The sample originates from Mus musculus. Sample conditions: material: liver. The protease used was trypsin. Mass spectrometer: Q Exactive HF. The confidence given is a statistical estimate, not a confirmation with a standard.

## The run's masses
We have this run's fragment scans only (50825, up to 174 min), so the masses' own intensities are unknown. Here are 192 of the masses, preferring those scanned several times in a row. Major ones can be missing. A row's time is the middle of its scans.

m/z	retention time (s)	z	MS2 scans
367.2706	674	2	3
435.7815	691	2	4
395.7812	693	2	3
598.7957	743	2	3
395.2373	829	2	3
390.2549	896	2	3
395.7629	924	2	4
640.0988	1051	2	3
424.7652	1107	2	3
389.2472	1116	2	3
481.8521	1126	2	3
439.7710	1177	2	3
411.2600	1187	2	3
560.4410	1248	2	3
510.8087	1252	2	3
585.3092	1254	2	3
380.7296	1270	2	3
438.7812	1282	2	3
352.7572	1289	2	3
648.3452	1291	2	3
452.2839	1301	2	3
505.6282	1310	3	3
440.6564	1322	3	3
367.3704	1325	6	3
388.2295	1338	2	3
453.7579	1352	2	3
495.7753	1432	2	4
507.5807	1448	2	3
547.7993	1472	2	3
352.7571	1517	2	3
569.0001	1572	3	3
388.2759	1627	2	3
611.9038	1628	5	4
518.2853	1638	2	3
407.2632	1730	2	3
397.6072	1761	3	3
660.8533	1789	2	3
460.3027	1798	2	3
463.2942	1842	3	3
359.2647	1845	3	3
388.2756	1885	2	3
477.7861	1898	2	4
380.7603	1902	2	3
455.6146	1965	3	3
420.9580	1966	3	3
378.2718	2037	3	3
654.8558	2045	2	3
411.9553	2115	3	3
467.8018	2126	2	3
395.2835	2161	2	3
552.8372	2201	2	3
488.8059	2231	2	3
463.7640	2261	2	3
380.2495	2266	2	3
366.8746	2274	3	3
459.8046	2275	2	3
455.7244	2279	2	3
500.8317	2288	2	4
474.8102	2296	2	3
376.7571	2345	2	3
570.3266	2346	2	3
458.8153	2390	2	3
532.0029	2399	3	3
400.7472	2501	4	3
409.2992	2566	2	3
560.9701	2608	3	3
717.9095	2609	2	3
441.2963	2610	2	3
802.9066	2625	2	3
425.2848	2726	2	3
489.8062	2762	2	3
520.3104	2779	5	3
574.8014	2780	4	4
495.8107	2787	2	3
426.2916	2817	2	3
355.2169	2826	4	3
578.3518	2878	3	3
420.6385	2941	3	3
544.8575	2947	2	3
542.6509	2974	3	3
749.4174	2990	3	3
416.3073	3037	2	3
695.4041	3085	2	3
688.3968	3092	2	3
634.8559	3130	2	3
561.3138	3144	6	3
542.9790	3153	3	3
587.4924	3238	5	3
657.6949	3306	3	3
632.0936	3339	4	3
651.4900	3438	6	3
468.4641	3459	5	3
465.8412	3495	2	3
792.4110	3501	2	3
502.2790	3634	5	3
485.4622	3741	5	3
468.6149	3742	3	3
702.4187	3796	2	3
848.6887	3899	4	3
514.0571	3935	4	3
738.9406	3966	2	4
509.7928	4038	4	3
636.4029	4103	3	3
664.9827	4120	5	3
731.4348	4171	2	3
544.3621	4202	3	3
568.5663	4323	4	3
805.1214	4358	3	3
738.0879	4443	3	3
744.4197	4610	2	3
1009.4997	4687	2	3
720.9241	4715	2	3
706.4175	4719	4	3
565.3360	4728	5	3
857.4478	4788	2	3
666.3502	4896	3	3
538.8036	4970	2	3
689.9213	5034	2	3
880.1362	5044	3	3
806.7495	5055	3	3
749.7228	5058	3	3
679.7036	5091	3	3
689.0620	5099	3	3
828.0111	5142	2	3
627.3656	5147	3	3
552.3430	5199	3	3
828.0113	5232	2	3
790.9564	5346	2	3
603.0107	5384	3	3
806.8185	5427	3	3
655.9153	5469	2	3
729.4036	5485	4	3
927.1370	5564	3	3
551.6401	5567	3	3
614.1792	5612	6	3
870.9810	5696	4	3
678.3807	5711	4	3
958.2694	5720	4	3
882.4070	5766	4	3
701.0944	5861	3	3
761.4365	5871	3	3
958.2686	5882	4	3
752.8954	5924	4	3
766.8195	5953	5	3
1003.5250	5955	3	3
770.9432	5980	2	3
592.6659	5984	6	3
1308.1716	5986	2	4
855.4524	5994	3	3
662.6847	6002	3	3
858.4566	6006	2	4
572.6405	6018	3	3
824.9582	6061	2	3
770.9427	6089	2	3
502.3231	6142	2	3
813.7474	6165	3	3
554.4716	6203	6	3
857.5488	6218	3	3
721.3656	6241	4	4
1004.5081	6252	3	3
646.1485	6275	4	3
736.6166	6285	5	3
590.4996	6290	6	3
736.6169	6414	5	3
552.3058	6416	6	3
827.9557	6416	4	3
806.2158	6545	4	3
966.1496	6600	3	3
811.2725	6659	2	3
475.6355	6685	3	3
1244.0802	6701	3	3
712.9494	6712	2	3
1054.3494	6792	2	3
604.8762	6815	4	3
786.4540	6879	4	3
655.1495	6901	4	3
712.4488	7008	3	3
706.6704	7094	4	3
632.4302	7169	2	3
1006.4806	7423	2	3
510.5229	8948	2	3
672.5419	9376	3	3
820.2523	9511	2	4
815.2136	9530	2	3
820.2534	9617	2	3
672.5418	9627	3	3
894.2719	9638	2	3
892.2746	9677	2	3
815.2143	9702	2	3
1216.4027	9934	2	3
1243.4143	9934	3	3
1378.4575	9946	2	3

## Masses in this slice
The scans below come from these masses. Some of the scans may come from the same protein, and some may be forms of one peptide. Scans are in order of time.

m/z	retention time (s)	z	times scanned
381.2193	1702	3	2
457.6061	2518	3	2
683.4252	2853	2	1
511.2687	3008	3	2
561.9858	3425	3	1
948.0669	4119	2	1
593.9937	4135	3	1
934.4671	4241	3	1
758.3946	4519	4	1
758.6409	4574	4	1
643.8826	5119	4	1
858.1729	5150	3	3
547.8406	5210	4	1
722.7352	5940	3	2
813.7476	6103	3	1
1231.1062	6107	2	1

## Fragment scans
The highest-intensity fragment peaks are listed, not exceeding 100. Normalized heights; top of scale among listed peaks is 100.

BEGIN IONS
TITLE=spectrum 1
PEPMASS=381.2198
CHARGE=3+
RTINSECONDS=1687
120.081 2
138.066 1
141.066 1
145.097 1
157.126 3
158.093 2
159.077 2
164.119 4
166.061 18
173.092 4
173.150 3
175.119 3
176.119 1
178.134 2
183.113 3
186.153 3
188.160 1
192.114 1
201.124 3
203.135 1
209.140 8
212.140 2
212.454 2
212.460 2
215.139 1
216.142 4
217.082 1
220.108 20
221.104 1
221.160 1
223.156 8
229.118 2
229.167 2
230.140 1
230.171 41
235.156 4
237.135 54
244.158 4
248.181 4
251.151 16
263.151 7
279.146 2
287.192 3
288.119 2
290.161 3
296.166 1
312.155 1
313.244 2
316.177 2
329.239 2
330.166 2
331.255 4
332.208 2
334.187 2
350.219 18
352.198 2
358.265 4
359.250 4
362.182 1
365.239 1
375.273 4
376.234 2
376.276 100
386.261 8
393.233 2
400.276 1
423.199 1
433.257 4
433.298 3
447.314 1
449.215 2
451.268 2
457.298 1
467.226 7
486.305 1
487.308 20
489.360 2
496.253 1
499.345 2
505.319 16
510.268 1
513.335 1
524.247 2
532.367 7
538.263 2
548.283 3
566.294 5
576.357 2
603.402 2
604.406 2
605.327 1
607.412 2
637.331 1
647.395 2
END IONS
Candidate peptides:
  VHLTDAEK(+229.16) (prob. 99%)
Protein: Hemoglobin subunit beta-1 (Hbb-b1, P02088) (or a close relative)
Assigned peaks:
| m/z | ion |
|---|---|
| 209.140 | a2 |
| 215.139 | internal LT |
| 217.082 | internal TD |
| 223.156 | internal HL-CO |
| 230.171 | whole tag |
| 237.135 | b2 |
| 244.158 | y2-H2O++ |
| 251.151 | internal HL |
| 288.119 | internal TDA |
| 312.155 | internal LTD-H2O |
| 330.166 | internal LTD |
| 332.208 | b3-H2O |
| 334.187 | internal HLT-H2O |
| 350.219 | b3 |
| 352.198 | internal HLT |
| 358.265 | y1-H2O |
| 359.250 | y1-NH3 |
| 376.276 | y1 |
| 433.257 | b4-H2O |
| 451.268 | b4 |
| 467.226 | internal HLTD |
| 487.308 | y2-H2O |
| 505.319 | y2 |
| 548.283 | b5-H2O |
| 566.294 | b5 |
| 576.357 | y3 |
| 637.331 | b6 |

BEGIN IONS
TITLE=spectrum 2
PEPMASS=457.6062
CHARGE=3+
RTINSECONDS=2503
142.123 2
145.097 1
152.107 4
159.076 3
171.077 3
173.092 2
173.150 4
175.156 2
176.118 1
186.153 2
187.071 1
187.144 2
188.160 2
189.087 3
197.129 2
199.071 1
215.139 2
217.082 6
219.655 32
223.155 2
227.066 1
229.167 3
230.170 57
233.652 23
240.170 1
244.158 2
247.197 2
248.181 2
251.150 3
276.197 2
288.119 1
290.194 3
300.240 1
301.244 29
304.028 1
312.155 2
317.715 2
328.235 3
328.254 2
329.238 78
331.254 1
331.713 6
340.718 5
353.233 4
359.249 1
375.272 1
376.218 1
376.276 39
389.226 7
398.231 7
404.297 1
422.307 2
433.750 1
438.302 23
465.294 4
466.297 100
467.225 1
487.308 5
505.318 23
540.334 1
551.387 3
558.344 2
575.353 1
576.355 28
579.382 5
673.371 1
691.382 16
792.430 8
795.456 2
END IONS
Relative to scan 1, the neutral mass is about 229.16 Da heavier. The peaks in common include scan 1's y1, y2 and y3. Shifted by that mass: that scan's b2 to 466.297, b3 to 579.382, b5 to 795.456.
Candidate peptides:
  (+229.16)-VHLTDAEK(+229.16) (prob. 99%)
Protein: Hemoglobin subunit beta-1 (Hbb-b1, P02088) (or a close relative)
Assigned peaks:
| m/z | ion |
|---|---|
| 159.076 | internal DA-CO |
| 187.071 | internal DA |
| 187.144 | internal LT-CO |
| 189.087 | internal TD-CO |
| 197.129 | internal LT-H2O |
| 199.071 | internal TD-H2O |
| 215.139 | internal LT |
| 217.082 | internal TD |
| 223.155 | internal HL-CO |
| 230.170 | whole tag |
| 233.652 | b2++ |
| 244.158 | y2-H2O++ |
| 251.150 | internal HL |
| 288.119 | internal TDA |
| 290.194 | b3++ |
| 301.244 | a1 |
| 329.238 | b1 |
| 331.713 | b4-H2O++ |
| 340.718 | b4++ |
| 359.249 | y1-NH3 |
| 376.276 | y1 |
| 389.226 | b5-H2O++ |
| 398.231 | b5++ |
| 433.750 | b6++ |
| 438.302 | a2 |
| 466.297 | b2 |
| 467.225 | internal HLTD |
| 487.308 | y2-H2O |
| 505.318 | y2 |
| 551.387 | a3 |
| 558.344 | y3-H2O |
| 576.355 | y3 |
| 579.382 | b3 |
| 673.371 | y4-H2O |
| 691.382 | y4 |
| 792.430 | y5 |
| 795.456 | b5 |

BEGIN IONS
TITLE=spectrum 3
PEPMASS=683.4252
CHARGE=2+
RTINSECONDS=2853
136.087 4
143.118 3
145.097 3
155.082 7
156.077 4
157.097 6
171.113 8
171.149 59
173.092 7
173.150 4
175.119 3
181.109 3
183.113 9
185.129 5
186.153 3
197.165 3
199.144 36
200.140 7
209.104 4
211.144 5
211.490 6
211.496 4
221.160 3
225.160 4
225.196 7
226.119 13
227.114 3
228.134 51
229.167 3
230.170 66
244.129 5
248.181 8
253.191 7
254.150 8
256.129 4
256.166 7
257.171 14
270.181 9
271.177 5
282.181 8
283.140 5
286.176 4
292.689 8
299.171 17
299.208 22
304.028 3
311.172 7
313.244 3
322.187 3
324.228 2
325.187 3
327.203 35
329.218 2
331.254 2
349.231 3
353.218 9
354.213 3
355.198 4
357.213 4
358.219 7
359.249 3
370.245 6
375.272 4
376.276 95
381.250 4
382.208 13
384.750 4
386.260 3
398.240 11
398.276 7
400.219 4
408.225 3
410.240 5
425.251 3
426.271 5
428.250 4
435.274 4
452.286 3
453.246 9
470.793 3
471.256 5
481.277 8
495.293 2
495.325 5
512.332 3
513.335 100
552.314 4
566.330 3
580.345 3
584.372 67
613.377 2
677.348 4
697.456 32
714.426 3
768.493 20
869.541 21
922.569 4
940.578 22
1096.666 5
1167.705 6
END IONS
Candidate peptides:
  VVAGVATALAHK(+229.16) (prob. 99%)
Protein: Hemoglobin subunit beta-1 (Hbb-b1, P02088) (or a close relative)
Assigned peaks:
| m/z | ion |
|---|---|
| 143.118 | internal VA-CO |
| 145.097 | internal AT-CO |
| 155.082 | internal AT-H2O |
| 157.097 | internal GV |
| 171.113 | internal VA |
| 171.149 | a2 |
| 173.092 | internal AT |
| 181.109 | internal AH-CO |
| 185.129 | internal AL |
| 199.144 | b2 |
| 209.104 | internal AH |
| 226.119 | internal ATA-H2O |
| 228.134 | internal VAG |
| 230.170 | whole tag |
| 244.129 | internal ATA |
| 256.166 | internal ALA |
| 270.181 | b3 |
| 286.176 | internal TAL |
| 299.171 | internal AGVA |
| 299.208 | a4 |
| 322.187 | internal LAH |
| 327.203 | b4 |
| 357.213 | internal ATAL |
| 359.249 | y1-NH3 |
| 376.276 | y1 |
| 398.276 | a5 |
| 426.271 | b5 |
| 435.274 | y6++ |
| 470.793 | y7++ |
| 495.325 | y2-H2O |
| 513.335 | y2 |
| 580.345 | b7-H2O |
| 584.372 | y3 |
| 697.456 | y4 |
| 768.493 | y5 |
| 869.541 | y6 |
| 922.569 | y7-H2O |
| 940.578 | y7 |
| 1096.666 | y9 |
| 1167.705 | y10 |

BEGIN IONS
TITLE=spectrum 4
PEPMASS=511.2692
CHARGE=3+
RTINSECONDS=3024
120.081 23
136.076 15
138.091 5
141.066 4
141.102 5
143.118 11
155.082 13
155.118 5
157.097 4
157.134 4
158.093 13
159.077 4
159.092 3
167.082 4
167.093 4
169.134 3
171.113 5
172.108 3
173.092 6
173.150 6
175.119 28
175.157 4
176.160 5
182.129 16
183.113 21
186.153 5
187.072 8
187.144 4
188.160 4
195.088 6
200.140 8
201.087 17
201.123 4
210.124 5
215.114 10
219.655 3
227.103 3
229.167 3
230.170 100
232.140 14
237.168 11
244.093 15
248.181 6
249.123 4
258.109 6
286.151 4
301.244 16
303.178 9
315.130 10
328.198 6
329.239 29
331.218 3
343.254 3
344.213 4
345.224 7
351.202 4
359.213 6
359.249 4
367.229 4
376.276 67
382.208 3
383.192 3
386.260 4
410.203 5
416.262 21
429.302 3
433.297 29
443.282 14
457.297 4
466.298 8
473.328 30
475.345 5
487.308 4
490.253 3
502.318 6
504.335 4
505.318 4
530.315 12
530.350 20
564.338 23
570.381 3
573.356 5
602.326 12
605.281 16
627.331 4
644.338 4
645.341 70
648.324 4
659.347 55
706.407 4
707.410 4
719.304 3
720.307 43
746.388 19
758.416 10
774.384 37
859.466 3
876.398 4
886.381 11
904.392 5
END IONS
Candidate peptides:
  (+229.16)-VNSDEVGGEALGR (prob. 99%)
Protein: Hemoglobin subunit beta-1 (Hbb-b1, P02088) (or a close relative)
Assigned peaks:
| m/z | ion |
|---|---|
| 158.093 | y1-NH3 |
| 175.119 | y1 |
| 215.114 | y2-NH3 |
| 230.170 | whole tag |
| 232.140 | y2 |
| 244.093 | internal GGE |
| 258.109 | internal GEA |
| 301.244 | a1 |
| 315.130 | internal GGEA |
| 328.198 | y3-NH3 |
| 329.239 | b1 |
| 345.224 | y3 |
| 416.262 | y4 |
| 443.282 | b2 |
| 502.318 | a3 |
| 530.315 | b3 |
| 602.326 | y6 |
| 627.331 | b4-H2O |
| 645.341 | b4 |
| 659.347 | y7 |
| 746.388 | a5 |
| 758.416 | y8 |
| 774.384 | b5 |

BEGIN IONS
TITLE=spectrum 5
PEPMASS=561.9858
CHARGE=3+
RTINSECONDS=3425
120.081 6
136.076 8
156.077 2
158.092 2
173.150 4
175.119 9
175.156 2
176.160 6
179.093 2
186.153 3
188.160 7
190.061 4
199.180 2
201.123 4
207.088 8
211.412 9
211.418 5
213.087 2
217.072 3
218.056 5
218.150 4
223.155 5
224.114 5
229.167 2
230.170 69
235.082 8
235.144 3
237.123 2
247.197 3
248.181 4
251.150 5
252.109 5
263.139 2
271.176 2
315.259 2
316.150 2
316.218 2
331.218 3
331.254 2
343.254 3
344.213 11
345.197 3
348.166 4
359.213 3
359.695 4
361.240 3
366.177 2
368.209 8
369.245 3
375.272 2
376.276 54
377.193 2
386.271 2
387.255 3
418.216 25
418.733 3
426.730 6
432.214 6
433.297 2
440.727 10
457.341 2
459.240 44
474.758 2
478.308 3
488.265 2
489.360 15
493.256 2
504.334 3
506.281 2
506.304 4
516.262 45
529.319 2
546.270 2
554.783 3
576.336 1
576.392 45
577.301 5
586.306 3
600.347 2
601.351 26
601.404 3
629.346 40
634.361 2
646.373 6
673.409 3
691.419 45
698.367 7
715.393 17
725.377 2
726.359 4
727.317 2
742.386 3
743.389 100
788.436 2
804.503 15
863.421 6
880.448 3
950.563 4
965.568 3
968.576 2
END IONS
Candidate peptides:
  (+229.16)-NDGLNHLDSLK(+229.16) (prob. 99%)
Protein: Hemoglobin subunit beta-1 (Hbb-b1, P02088) (or a close relative)
Assigned peaks:
| m/z | ion |
|---|---|
| 201.123 | internal SL |
| 223.155 | internal HL-CO |
| 224.114 | internal NH-CO |
| 230.170 | whole tag |
| 251.150 | internal HL |
| 252.109 | internal NH |
| 316.150 | internal LDS |
| 316.218 | a1 |
| 344.213 | b1 |
| 366.177 | internal HLD |
| 376.276 | y1 |
| 432.214 | b6-NH3++ |
| 440.727 | b6++ |
| 459.240 | b2 |
| 488.265 | a3 |
| 489.360 | y2 |
| 516.262 | b3 |
| 546.270 | b8-NH3++ |
| 554.783 | b8++ |
| 576.336 | y8-NH3++ |
| 576.392 | y3 |
| 601.351 | a4 |
| 629.346 | b4 |
| 673.409 | y4-H2O |
| 691.419 | y4 |
| 715.393 | a5 |
| 725.377 | b5-H2O |
| 726.359 | b5-NH3 |
| 743.389 | b5 |
| 804.503 | y5 |
| 863.421 | b6-NH3 |
| 880.448 | b6 |

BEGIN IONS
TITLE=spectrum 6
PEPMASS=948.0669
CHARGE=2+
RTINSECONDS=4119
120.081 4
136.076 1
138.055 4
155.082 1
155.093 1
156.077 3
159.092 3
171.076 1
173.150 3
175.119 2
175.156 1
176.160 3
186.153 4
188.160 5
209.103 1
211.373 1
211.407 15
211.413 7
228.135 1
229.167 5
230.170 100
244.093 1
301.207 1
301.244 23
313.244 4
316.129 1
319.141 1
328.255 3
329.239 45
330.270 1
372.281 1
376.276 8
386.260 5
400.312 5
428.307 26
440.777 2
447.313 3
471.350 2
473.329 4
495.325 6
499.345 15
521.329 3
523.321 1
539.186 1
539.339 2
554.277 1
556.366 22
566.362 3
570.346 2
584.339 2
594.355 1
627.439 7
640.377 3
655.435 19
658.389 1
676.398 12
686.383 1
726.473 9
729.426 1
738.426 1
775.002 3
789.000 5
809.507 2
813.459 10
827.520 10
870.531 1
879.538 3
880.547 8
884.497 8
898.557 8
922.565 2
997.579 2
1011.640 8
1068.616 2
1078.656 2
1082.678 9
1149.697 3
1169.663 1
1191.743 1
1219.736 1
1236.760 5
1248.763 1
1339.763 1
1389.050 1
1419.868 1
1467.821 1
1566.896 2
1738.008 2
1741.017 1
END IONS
Candidate peptides:
  (+229.16)-VVAGVATALAHK(+229.16)YH (prob. 99%)
Protein: Hemoglobin subunit beta-1 (Hbb-b1, P02088) (or a close relative)
Assigned peaks:
| m/z | ion |
|---|---|
| 136.076 | immonium Y |
| 156.077 | y1 |
| 209.103 | internal AH |
| 228.135 | internal VAG |
| 230.170 | whole tag |
| 301.244 | a1 |
| 319.141 | y2 |
| 329.239 | b1 |
| 400.312 | a2 |
| 428.307 | b2 |
| 471.350 | a3 |
| 495.325 | internal HK(+229.16) |
| 499.345 | b3 |
| 521.329 | internal K(+229.16)Y |
| 556.366 | b4 |
| 566.362 | internal AHK(+229.16) |
| 627.439 | a5 |
| 655.435 | b5 |
| 658.389 | y3-H2O |
| 676.398 | y3 |
| 726.473 | b6 |
| 729.426 | internal AHK(+229.16)Y |
| 789.000 | b12++ |
| 809.507 | b7-H2O |
| 813.459 | y4 |
| 827.520 | b7 |
| 870.531 | b13++ |
| 880.547 | b8-H2O |
| 884.497 | y5 |
| 898.557 | b8 |
| 997.579 | y6 |
| 1011.640 | b9 |
| 1068.616 | y7 |
| 1082.678 | b10 |
| 1169.663 | y8 |
| 1191.743 | a11 |
| 1219.736 | b11 |
| 1339.763 | y10 |
| 1467.821 | y12 |
| 1566.896 | y13 |

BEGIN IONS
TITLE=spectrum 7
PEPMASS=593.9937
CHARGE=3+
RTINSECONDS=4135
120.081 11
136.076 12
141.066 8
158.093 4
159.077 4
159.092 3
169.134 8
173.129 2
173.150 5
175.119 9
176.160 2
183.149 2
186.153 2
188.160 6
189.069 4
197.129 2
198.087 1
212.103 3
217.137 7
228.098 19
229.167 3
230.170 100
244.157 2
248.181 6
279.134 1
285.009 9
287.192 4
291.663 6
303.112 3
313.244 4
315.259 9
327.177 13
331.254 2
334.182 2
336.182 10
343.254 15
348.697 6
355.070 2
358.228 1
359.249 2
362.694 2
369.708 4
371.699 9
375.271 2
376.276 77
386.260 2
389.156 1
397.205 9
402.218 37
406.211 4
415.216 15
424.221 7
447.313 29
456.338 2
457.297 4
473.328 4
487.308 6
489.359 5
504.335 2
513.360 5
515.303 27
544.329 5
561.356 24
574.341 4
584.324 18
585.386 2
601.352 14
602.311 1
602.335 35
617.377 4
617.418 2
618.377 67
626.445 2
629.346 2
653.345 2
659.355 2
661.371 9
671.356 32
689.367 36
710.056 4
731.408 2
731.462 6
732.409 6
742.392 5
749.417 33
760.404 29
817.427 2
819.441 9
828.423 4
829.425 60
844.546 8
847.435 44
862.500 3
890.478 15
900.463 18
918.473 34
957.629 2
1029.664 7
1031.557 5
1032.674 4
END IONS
Candidate peptides:
  (+229.16)-GDLSSASAIMGNAK(+229.16) (prob. 99%)
Protein: Hemoglobin subunit beta-1 (Hbb-b1, P02088) (or a close relative)
Assigned peaks:
| m/z | ion |
|---|---|
| 141.066 | internal SA-H2O |
| 159.077 | internal SA |
| 189.069 | internal MG |
| 230.170 | whole tag |
| 287.192 | b1 |
| 303.112 | internal MGN |
| 359.249 | y1-NH3 |
| 376.276 | y1 |
| 402.218 | b2 |
| 447.313 | y2 |
| 487.308 | a3 |
| 515.303 | b3 |
| 544.329 | y3-NH3 |
| 561.356 | y3 |
| 574.341 | a4 |
| 584.324 | b4-H2O |
| 601.352 | y4-NH3 |
| 602.335 | b4 |
| 618.377 | y4 |
| 661.371 | a5 |
| 671.356 | b5-H2O |
| 689.367 | b5 |
| 732.409 | a6 |
| 742.392 | b6-H2O |
| 749.417 | y5 |
| 760.404 | b6 |
| 819.441 | a7 |
| 829.425 | b7-H2O |
| 847.435 | b7 |
| 862.500 | y6 |
| 890.478 | a8 |
| 900.463 | b8-H2O |
| 918.473 | b8 |
| 1031.557 | b9 |

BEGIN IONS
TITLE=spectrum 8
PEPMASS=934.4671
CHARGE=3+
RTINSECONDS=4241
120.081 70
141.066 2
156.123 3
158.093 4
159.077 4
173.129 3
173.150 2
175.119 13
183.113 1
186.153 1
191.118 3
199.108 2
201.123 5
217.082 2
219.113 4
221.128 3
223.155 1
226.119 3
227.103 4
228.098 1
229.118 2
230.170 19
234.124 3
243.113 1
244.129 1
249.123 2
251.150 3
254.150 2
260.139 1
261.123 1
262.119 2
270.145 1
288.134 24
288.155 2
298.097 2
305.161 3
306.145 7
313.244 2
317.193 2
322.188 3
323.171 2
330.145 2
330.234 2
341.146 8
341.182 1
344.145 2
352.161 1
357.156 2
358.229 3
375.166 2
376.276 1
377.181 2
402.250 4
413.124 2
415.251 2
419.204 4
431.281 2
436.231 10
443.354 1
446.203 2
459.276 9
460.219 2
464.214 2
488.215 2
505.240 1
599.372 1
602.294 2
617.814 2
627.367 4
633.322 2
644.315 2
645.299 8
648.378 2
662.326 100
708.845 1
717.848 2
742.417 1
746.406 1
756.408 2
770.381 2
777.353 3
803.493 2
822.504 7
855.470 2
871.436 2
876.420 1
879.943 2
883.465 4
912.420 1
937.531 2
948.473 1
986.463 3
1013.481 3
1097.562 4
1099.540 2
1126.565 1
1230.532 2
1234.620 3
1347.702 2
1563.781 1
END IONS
Candidate peptides:
  GTFASLSELHC(+57.02)DK(+229.16)LHVDPENFR (prob. 99%)
Protein: Hemoglobin subunit beta-1 (Hbb-b1, P02088) (or a close relative)
Assigned peaks:
| m/z | ion |
|---|---|
| 120.081 | immonium F |
| 141.066 | b2-H2O |
| 158.093 | y1-NH3 |
| 159.077 | b2 |
| 173.129 | internal SL-CO |
| 175.119 | y1 |
| 183.113 | internal SL-H2O |
| 191.118 | internal FA-CO |
| 199.108 | internal PE-CO |
| 201.123 | internal SL |
| 217.082 | internal SE |
| 219.113 | internal FA |
| 221.128 | internal TF-CO |
| 223.155 | internal LH-CO |
| 227.103 | internal PE |
| 230.170 | whole tag |
| 234.124 | internal NF-CO |
| 249.123 | internal TF |
| 251.150 | internal LH |
| 262.119 | internal NF |
| 270.145 | internal SLS-H2O |
| 288.134 | b3-H2O |
| 288.155 | internal SLS |
| 298.097 | internal HC(+57.02) |
| 305.161 | y2-NH3 |
| 306.145 | b3 |
| 322.188 | y2 |
| 341.146 | internal PEN |
| 352.161 | internal HVD |
| 377.181 | b4 |
| 413.124 | internal HC(+57.02)D |
| 419.204 | y3-NH3 |
| 436.231 | y3 |
| 446.203 | b5-H2O |
| 464.214 | b5 |
| 488.215 | internal PENF |
| 633.322 | internal C(+57.02)DK(+229.16) |
| 644.315 | y5-H2O |
| 645.299 | y5-NH3 |
| 662.326 | y5 |
| 742.417 | y10++ |
| 746.406 | internal C(+57.02)DK(+229.16)L |
| 770.381 | internal HC(+57.02)DK(+229.16) |
| 777.353 | y6 |
| 871.436 | y12-NH3++ |
| 876.420 | y7 |
| 879.943 | y12++ |
| 948.473 | y13++ |
| 1013.481 | y8 |
| 1126.565 | y9 |

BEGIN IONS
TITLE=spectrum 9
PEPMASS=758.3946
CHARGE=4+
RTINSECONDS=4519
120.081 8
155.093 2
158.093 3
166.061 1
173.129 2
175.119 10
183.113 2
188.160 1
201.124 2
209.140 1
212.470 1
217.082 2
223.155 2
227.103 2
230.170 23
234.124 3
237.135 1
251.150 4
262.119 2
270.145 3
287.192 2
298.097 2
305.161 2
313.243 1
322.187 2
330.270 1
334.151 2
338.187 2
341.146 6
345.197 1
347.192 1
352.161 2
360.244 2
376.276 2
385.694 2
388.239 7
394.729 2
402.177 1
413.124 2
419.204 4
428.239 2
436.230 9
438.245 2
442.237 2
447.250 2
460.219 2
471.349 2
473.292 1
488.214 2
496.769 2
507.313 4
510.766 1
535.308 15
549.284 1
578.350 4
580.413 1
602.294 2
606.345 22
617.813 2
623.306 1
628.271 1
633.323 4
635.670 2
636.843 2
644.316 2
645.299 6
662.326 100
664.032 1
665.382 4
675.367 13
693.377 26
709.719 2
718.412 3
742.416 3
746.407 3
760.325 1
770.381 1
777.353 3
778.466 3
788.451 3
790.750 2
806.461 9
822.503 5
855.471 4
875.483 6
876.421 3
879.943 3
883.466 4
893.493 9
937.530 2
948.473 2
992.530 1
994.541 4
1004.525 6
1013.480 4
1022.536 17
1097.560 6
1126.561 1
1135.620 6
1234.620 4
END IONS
Relative to scan 8, this peptide measures about 229.17 Da heavier. Shared peaks include that scan's y5, y6, y7, y8, y9, y10++, y12++ and y13++. Shifted by that mass: scan 8's b2 to 388.239, b3 to 535.308, b4 to 606.345, b5 to 693.377.
Candidate peptides:
  (+229.16)-GTFASLSELHC(+57.02)DK(+229.16)LHVDPENFR (prob. 99%)
Protein: Hemoglobin subunit beta-1 (Hbb-b1, P02088) (or a close relative)
Assigned peaks:
| m/z | ion |
|---|---|
| 120.081 | immonium F |
| 158.093 | y1-NH3 |
| 173.129 | internal SL-CO |
| 175.119 | y1 |
| 183.113 | internal SL-H2O |
| 201.124 | internal SL |
| 209.140 | internal HV-CO |
| 217.082 | internal SE |
| 223.155 | internal LH-CO |
| 227.103 | internal PE |
| 230.170 | whole tag |
| 234.124 | internal NF-CO |
| 237.135 | internal HV |
| 251.150 | internal LH |
| 262.119 | internal NF |
| 287.192 | b1 |
| 298.097 | internal HC(+57.02) |
| 305.161 | y2-NH3 |
| 322.187 | y2 |
| 341.146 | internal PEN |
| 352.161 | internal HVD |
| 360.244 | a2 |
| 388.239 | b2 |
| 413.124 | internal HC(+57.02)D |
| 419.204 | y3-NH3 |
| 436.230 | y3 |
| 471.349 | internal K(+229.16)L |
| 473.292 | internal DK(+229.16) |
| 488.214 | internal PENF |
| 507.313 | a3 |
| 535.308 | b3 |
| 578.350 | a4 |
| 606.345 | b4 |
| 633.323 | internal C(+57.02)DK(+229.16) |
| 635.670 | b13+++ |
| 636.843 | b10++ |
| 644.316 | y5-H2O |
| 645.299 | y5-NH3 |
| 662.326 | y5 |
| 665.382 | a5 |
| 675.367 | b5-H2O |
| 693.377 | b5 |
| 742.416 | y10++ |
| 746.407 | internal C(+57.02)DK(+229.16)L |
| 760.325 | y6-NH3 |
| 770.381 | internal HC(+57.02)DK(+229.16) |
| 777.353 | y6 |
| 778.466 | a6 |
| 788.451 | b6-H2O |
| 806.461 | b6 |
| 875.483 | b7-H2O |
| 876.421 | y7 |
| 879.943 | y12++ |
| 893.493 | b7 |
| 948.473 | y13++ |
| 994.541 | a8 |
| 1004.525 | b8-H2O |
| 1013.480 | y8 |
| 1022.536 | b8 |
| 1126.561 | y9 |
| 1135.620 | b9 |

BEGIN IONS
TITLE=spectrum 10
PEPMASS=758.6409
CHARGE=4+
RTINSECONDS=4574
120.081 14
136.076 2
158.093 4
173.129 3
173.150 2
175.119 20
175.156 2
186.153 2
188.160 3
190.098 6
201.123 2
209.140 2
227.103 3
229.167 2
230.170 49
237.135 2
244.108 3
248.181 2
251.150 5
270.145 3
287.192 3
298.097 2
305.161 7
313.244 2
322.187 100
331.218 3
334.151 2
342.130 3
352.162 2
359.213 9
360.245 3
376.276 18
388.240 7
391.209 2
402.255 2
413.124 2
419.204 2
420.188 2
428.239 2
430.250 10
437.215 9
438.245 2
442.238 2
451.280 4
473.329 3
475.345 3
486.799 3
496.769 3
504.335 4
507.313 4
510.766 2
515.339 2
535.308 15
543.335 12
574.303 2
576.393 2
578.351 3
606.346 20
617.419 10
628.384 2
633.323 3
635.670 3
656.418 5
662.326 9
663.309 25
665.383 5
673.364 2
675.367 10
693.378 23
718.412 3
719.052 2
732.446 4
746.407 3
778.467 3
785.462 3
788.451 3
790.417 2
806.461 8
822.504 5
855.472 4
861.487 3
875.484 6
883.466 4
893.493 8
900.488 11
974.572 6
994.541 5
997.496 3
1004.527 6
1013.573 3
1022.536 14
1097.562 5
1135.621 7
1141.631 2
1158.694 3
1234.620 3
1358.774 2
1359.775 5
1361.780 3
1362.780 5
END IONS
Against scan 9, the neutral mass is about 0.99 Da heavier. Recurring here: scan 9's b5, b6, b7, b8, b9, b13+++, y1 and y2. Moved by the same mass: scan 9's y3 to 437.215, y5 to 663.309.
Candidate peptides:
  (+229.16)-GTFASLSELHC(+57.02)DK(+229.16)LHVDPEN(+0.98)FR (prob. 99%)
Protein: Hemoglobin subunit beta-1 (Hbb-b1, P02088) (or a close relative)
Assigned peaks:
| m/z | ion |
|---|---|
| 120.081 | immonium F |
| 158.093 | y1-NH3 |
| 173.129 | internal SL-CO |
| 175.119 | y1 |
| 201.123 | internal SL |
| 209.140 | internal HV-CO |
| 227.103 | internal PE |
| 230.170 | whole tag |
| 237.135 | internal HV |
| 251.150 | internal LH |
| 287.192 | b1 |
| 298.097 | internal HC(+57.02) |
| 305.161 | y2-NH3 |
| 322.187 | y2 |
| 342.130 | internal DPE |
| 352.162 | internal HVD |
| 360.245 | a2 |
| 388.240 | b2 |
| 413.124 | internal HC(+57.02)D |
| 419.204 | y3-H2O |
| 420.188 | y3-NH3 |
| 437.215 | y3 |
| 507.313 | a3 |
| 535.308 | b3 |
| 578.351 | a4 |
| 606.346 | b4 |
| 633.323 | internal C(+57.02)DK(+229.16) |
| 635.670 | b13+++ |
| 663.309 | y5 |
| 665.383 | a5 |
| 673.364 | b14+++ |
| 675.367 | b5-H2O |
| 693.378 | b5 |
| 719.052 | b15+++ |
| 746.407 | internal C(+57.02)DK(+229.16)L |
| 778.467 | a6 |
| 788.451 | b6-H2O |
| 790.417 | b17+++ |
| 806.461 | b6 |
| 875.484 | b7-H2O |
| 893.493 | b7 |
| 994.541 | a8 |
| 1004.527 | b8-H2O |
| 1022.536 | b8 |
| 1135.621 | b9 |

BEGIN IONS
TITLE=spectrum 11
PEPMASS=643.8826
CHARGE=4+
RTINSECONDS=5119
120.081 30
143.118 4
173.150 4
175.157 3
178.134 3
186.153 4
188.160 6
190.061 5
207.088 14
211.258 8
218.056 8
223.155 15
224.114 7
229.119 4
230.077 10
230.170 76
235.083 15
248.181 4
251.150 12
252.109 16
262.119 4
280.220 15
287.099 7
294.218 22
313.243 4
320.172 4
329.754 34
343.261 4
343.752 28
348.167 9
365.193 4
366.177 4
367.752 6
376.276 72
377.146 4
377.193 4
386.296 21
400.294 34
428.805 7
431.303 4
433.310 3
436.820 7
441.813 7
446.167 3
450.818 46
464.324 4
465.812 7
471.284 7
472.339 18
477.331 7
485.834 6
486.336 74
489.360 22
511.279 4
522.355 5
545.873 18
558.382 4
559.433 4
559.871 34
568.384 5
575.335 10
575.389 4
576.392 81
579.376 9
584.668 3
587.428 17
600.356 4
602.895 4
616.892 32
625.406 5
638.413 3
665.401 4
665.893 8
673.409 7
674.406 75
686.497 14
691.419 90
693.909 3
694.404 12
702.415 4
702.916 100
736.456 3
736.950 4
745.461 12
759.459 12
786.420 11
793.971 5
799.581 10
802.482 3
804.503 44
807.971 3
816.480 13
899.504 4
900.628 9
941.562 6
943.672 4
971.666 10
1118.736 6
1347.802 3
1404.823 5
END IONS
Against scan 5, this peptide measures about 888.57 Da heavier. Shared peaks include scan 5's y1, y2, y3, y4 and y5. Shifted by that mass: that scan's b2 to 1347.802 (b8 here), b3 to 1404.823 (b9 here).
Candidate peptides:
  (+229.16)-K(+229.16)VITAFNDGLNHLDSLK(+229.16) (prob. 99%)
Protein: Hemoglobin subunit beta-1 (Hbb-b1, P02088) (or a close relative)
Assigned peaks:
| m/z | ion |
|---|---|
| 120.081 | immonium F |
| 223.155 | internal HL-CO |
| 224.114 | internal NH-CO |
| 229.119 | internal LD |
| 230.077 | internal ND |
| 230.170 | whole tag |
| 251.150 | internal HL |
| 252.109 | internal NH |
| 262.119 | internal FN |
| 287.099 | internal NDG |
| 294.218 | b1++ |
| 343.752 | b2++ |
| 365.193 | internal LNH |
| 366.177 | internal HLD |
| 376.276 | y1 |
| 377.146 | internal FND |
| 400.294 | b3++ |
| 441.813 | b4-H2O++ |
| 450.818 | b4++ |
| 471.284 | y6++ |
| 477.331 | b5-H2O++ |
| 486.336 | b5++ |
| 489.360 | y2 |
| 558.382 | y3-H2O |
| 559.433 | a1 |
| 559.871 | b6++ |
| 576.392 | y3 |
| 587.428 | b1 |
| 616.892 | b7++ |
| 665.401 | b8-H2O++ |
| 665.893 | b8-NH3++ |
| 673.409 | y4-H2O |
| 674.406 | b8++ |
| 686.497 | b2 |
| 691.419 | y4 |
| 693.909 | b9-H2O++ |
| 694.404 | b9-NH3++ |
| 702.916 | b9++ |
| 759.459 | b10++ |
| 799.581 | b3 |
| 804.503 | y5 |
| 807.971 | b11-NH3++ |
| 816.480 | b11++ |
| 900.628 | b4 |
| 941.562 | y6 |
| 943.672 | a5 |
| 971.666 | b5 |
| 1118.736 | b6 |
| 1347.802 | b8 |
| 1404.823 | b9 |

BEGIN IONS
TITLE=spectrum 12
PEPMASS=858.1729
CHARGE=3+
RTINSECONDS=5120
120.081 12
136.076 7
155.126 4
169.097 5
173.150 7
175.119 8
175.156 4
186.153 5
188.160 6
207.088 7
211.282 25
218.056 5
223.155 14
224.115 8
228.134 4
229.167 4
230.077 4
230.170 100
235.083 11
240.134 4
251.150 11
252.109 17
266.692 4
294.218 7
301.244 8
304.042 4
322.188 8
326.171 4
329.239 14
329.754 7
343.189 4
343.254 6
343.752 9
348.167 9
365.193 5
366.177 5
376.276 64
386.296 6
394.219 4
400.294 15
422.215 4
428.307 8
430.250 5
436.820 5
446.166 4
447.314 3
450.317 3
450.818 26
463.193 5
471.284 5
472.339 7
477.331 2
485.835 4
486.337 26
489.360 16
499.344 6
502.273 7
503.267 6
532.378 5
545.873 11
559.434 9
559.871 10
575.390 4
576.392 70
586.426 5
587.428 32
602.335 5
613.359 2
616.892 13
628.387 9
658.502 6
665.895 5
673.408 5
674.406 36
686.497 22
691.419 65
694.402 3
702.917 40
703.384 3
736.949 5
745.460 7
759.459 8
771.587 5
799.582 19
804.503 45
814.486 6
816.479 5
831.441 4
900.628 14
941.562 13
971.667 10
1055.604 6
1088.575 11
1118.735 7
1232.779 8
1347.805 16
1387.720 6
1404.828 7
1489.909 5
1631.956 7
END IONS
The same neutral mass as scan 11, at another charge and at about the same time. Recurring here: scan 11's b11++, y1, y2, y3, y4, y5, y6 and y6++.
Candidate peptides:
  (+229.16)-K(+229.16)VITAFNDGLNHLDSLK(+229.16) (prob. 99%)
Protein: Hemoglobin subunit beta-1 (Hbb-b1, P02088) (or a close relative)
Assigned peaks:
| m/z | ion |
|---|---|
| 120.081 | immonium F |
| 223.155 | internal HL-CO |
| 224.115 | internal NH-CO |
| 228.134 | internal LN |
| 230.077 | internal ND |
| 230.170 | whole tag |
| 251.150 | internal HL |
| 252.109 | internal NH |
| 294.218 | b1++ |
| 343.752 | b2++ |
| 365.193 | internal LNH |
| 366.177 | internal HLD |
| 376.276 | y1 |
| 400.294 | b3++ |
| 422.215 | internal GLNH |
| 450.818 | b4++ |
| 471.284 | y6++ |
| 472.339 | y2-NH3 |
| 477.331 | b5-H2O++ |
| 486.337 | b5++ |
| 489.360 | y2 |
| 559.434 | a1 |
| 559.871 | b6++ |
| 576.392 | y3 |
| 587.428 | b1 |
| 613.359 | y9++ |
| 616.892 | b7++ |
| 658.502 | a2 |
| 665.895 | b8-NH3++ |
| 673.408 | y4-H2O |
| 674.406 | b8++ |
| 686.497 | b2 |
| 691.419 | y4 |
| 694.402 | b9-NH3++ |
| 702.917 | b9++ |
| 759.459 | b10++ |
| 771.587 | a3 |
| 799.582 | b3 |
| 804.503 | y5 |
| 816.479 | b11++ |
| 900.628 | b4 |
| 941.562 | y6 |
| 971.667 | b5 |
| 1055.604 | y7 |
| 1118.735 | b6 |
| 1232.779 | b7 |
| 1347.805 | b8 |
| 1404.828 | b9 |
| 1631.956 | b11 |

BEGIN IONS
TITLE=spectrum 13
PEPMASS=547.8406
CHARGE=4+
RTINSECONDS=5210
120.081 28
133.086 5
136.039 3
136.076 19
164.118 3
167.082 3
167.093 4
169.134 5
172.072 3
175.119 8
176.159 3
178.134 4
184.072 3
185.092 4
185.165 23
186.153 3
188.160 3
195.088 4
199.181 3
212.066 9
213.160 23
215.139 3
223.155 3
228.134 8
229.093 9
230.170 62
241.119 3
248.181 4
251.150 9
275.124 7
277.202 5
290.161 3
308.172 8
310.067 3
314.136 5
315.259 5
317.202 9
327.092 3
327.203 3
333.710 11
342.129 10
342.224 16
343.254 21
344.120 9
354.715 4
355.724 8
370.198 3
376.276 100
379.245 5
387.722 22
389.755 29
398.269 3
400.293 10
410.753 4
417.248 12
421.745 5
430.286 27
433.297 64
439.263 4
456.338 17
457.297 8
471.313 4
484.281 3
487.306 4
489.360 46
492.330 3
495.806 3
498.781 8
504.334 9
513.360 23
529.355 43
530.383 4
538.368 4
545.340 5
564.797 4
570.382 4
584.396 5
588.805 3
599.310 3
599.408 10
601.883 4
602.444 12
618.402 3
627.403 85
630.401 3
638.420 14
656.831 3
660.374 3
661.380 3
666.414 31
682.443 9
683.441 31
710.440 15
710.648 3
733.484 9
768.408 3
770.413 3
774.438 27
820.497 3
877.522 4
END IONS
Candidate peptides:
  (+229.16)-LLGNM(+15.99)IVIVLGHHLGK(+229.16) (prob. 99%)
Protein: Hemoglobin subunit beta-1 (Hbb-b1, P02088) (or a close relative)
Assigned peaks:
| m/z | ion |
|---|---|
| 167.093 | internal GH-CO |
| 172.072 | internal GN |
| 185.165 | internal IV-CO |
| 195.088 | internal GH |
| 213.160 | internal IV |
| 223.155 | internal HL-CO |
| 230.170 | whole tag |
| 251.150 | internal HL |
| 275.124 | internal HH |
| 308.172 | internal LGH |
| 315.259 | a1 |
| 333.710 | y4-NH3++ |
| 342.224 | y4++ |
| 343.254 | b1 |
| 376.276 | y1 |
| 410.753 | y5++ |
| 433.297 | y2 |
| 439.263 | y6++ |
| 456.338 | b2 |
| 495.806 | y7++ |
| 513.360 | b3 |
| 529.355 | y3-NH3 |
| 545.340 | y8++ |
| 599.408 | a4 |
| 601.883 | y9++ |
| 627.403 | b4 |
| 666.414 | y4-NH3 |
| 683.441 | y4 |
| 710.440 | b5-CH4SO |
| 774.438 | b5 |
| 820.497 | y5 |
| 877.522 | y6 |

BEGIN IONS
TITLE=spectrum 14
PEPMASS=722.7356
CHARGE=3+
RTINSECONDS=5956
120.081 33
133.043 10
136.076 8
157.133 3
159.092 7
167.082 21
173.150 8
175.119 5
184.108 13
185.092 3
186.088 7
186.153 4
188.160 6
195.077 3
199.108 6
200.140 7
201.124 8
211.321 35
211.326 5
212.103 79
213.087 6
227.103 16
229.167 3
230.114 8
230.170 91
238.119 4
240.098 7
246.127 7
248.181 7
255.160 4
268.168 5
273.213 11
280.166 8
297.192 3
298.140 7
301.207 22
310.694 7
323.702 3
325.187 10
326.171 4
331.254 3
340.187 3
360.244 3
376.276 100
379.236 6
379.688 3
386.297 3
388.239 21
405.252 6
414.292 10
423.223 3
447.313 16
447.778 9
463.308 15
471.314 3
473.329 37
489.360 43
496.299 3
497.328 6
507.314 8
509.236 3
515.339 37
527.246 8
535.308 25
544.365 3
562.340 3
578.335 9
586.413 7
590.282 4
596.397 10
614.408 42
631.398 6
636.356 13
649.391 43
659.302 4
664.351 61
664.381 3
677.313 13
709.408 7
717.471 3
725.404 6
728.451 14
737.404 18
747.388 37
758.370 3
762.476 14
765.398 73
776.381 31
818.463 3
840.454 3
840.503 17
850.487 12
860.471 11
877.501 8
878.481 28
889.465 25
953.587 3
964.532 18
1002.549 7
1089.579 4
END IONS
Candidate peptides:
  (+229.16)-ASFETLPNISDLC(+57.02)LK(+229.16) (prob. 99%)
Protein: Mitochondrial fission regulator 1-like (Mtfr1l, Q9CWE0)
Assigned peaks:
| m/z | ion |
|---|---|
| 120.081 | immonium F |
| 133.043 | immonium C(cam) |
| 230.170 | whole tag |
| 273.213 | a1 |
| 301.207 | b1 |
| 325.187 | internal LPN |
| 360.244 | a2 |
| 376.276 | y1 |
| 388.239 | b2 |
| 489.360 | y2 |
| 507.314 | a3 |
| 527.246 | internal PNISD |
| 535.308 | b3 |
| 636.356 | a4 |
| 649.391 | y3 |
| 664.351 | b4 |
| 737.404 | a5 |
| 747.388 | b5-H2O |
| 762.476 | y4 |
| 765.398 | b5 |
| 850.487 | a6 |
| 860.471 | b6-H2O |
| 877.501 | y5 |
| 878.481 | b6 |
| 964.532 | y6 |
| 1089.579 | b8 |

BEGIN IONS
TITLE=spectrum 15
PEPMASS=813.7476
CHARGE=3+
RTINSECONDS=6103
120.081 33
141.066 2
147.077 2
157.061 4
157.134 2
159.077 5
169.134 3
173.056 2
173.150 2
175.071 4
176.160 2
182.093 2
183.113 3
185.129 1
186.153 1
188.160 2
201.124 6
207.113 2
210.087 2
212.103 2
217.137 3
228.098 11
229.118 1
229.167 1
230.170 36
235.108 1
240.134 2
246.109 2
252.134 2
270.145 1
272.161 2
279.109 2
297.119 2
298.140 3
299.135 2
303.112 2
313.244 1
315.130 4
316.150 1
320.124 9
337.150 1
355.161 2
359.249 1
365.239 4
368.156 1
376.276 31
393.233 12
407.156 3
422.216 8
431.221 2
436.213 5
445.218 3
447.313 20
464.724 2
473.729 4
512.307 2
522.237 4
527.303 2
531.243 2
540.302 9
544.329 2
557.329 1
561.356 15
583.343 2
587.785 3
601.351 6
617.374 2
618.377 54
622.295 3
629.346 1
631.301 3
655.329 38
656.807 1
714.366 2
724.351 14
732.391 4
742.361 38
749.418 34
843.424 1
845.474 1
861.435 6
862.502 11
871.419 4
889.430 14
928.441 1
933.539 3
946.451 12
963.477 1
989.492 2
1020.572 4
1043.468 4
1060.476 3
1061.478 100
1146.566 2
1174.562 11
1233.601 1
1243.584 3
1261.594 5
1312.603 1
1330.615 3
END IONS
Relative to scan 7, this peptide measures about 659.26 Da heavier. The peaks in common include scan 7's y1, y2, y3, y4, y5 and y6. Moved by the same mass: scan 7's b1 to 946.451 (b6 here), b2 to 1061.478 (b7 here), b3 to 1174.562 (b8 here), b4 to 1261.594 (b9 here).
Candidate peptides:
  (+229.16)-YFDSFGDLSSASAIMGNAK(+229.16) (prob. 99%)
Protein: Hemoglobin subunit beta-1 (Hbb-b1, P02088) (or a close relative)
Assigned peaks:
| m/z | ion |
|---|---|
| 120.081 | immonium F |
| 141.066 | internal SA-H2O |
| 147.077 | internal SS-CO |
| 157.061 | internal SS-H2O |
| 157.134 | internal AI-CO |
| 159.077 | internal SA |
| 173.056 | internal GD |
| 175.071 | internal SS |
| 183.113 | internal LS-H2O |
| 185.129 | internal AI |
| 201.124 | internal LS |
| 207.113 | internal SF-CO |
| 228.098 | internal SSA-H2O |
| 229.118 | internal DL |
| 230.170 | whole tag |
| 235.108 | internal SF |
| 246.109 | internal SSA |
| 272.161 | internal SAI |
| 298.140 | internal DLS-H2O |
| 303.112 | internal MGN |
| 316.150 | internal DLS |
| 320.124 | internal FGD |
| 359.249 | y1-NH3 |
| 365.239 | a1 |
| 376.276 | y1 |
| 393.233 | b1 |
| 407.156 | internal DSFG |
| 447.313 | y2 |
| 512.307 | a2 |
| 540.302 | b2 |
| 544.329 | y3-NH3 |
| 561.356 | y3 |
| 601.351 | y4-NH3 |
| 618.377 | y4 |
| 655.329 | b3 |
| 714.366 | a4 |
| 724.351 | b4-H2O |
| 732.391 | y5-NH3 |
| 742.361 | b4 |
| 749.418 | y5 |
| 845.474 | y6-NH3 |
| 861.435 | a5 |
| 862.502 | y6 |
| 871.419 | b5-H2O |
| 889.430 | b5 |
| 928.441 | b6-H2O |
| 933.539 | y7 |
| 946.451 | b6 |
| 1020.572 | y8 |
| 1043.468 | b7-H2O |
| 1061.478 | b7 |
| 1146.566 | a8 |
| 1174.562 | b8 |
| 1233.601 | a9 |
| 1243.584 | b9-H2O |
| 1261.594 | b9 |
| 1330.615 | b10-H2O |

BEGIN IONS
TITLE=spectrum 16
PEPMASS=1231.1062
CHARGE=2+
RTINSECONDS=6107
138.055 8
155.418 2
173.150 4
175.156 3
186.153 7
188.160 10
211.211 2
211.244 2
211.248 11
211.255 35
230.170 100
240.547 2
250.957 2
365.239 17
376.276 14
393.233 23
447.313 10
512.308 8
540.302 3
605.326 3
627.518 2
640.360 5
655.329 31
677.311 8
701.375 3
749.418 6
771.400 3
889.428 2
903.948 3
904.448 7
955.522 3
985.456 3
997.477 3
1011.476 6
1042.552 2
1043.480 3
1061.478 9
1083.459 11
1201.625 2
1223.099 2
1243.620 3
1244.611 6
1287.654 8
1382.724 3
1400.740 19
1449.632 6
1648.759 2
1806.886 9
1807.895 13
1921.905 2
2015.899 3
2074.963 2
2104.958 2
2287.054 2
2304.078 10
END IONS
Candidate peptides: none found

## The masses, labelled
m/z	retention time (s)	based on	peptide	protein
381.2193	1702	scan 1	VHLTDAEK(+229.16)	Hbb-b1 (or a close relative)
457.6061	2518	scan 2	(+229.16)-VHLTDAEK(+229.16)	Hbb-b1 (or a close relative)
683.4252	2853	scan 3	VVAGVATALAHK(+229.16)	Hbb-b1 (or a close relative)
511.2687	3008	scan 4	(+229.16)-VNSDEVGGEALGR	Hbb-b1 (or a close relative)
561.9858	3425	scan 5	(+229.16)-NDGLNHLDSLK(+229.16)	Hbb-b1 (or a close relative)
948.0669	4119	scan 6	(+229.16)-VVAGVATALAHK(+229.16)YH	Hbb-b1 (or a close relative)
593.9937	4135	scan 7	(+229.16)-GDLSSASAIMGNAK(+229.16)	Hbb-b1 (or a close relative)
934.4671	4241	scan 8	GTFASLSELHC(+57.02)DK(+229.16)LHVDPENFR	Hbb-b1 (or a close relative)
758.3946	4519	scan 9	(+229.16)-GTFASLSELHC(+57.02)DK(+229.16)LHVDPENFR	Hbb-b1 (or a close relative)
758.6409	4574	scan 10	(+229.16)-GTFASLSELHC(+57.02)DK(+229.16)LHVDPEN(+0.98)FR	Hbb-b1 (or a close relative)
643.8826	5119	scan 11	(+229.16)-K(+229.16)VITAFNDGLNHLDSLK(+229.16)	Hbb-b1 (or a close relative)
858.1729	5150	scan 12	(+229.16)-K(+229.16)VITAFNDGLNHLDSLK(+229.16)	Hbb-b1 (or a close relative)
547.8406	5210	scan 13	(+229.16)-LLGNM(+15.99)IVIVLGHHLGK(+229.16)	Hbb-b1 (or a close relative)
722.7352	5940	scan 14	(+229.16)-ASFETLPNISDLC(+57.02)LK(+229.16)	Mtfr1l
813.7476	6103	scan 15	(+229.16)-YFDSFGDLSSASAIMGNAK(+229.16)	Hbb-b1 (or a close relative)
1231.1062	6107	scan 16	unassigned	-

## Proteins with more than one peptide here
- Scans 1, 2, 3, 4, 5, 6, 7, 8, 9, 10, 11, 12, 13 and 15: 10 peptides of Hemoglobin subunit beta-1 (Hbb-b1, P02088). These scans cover residues 2-9, 19-31, 42-60, 67-121 and 134-147 of its 147 residues. 4 of the peptides could also come from a close relative.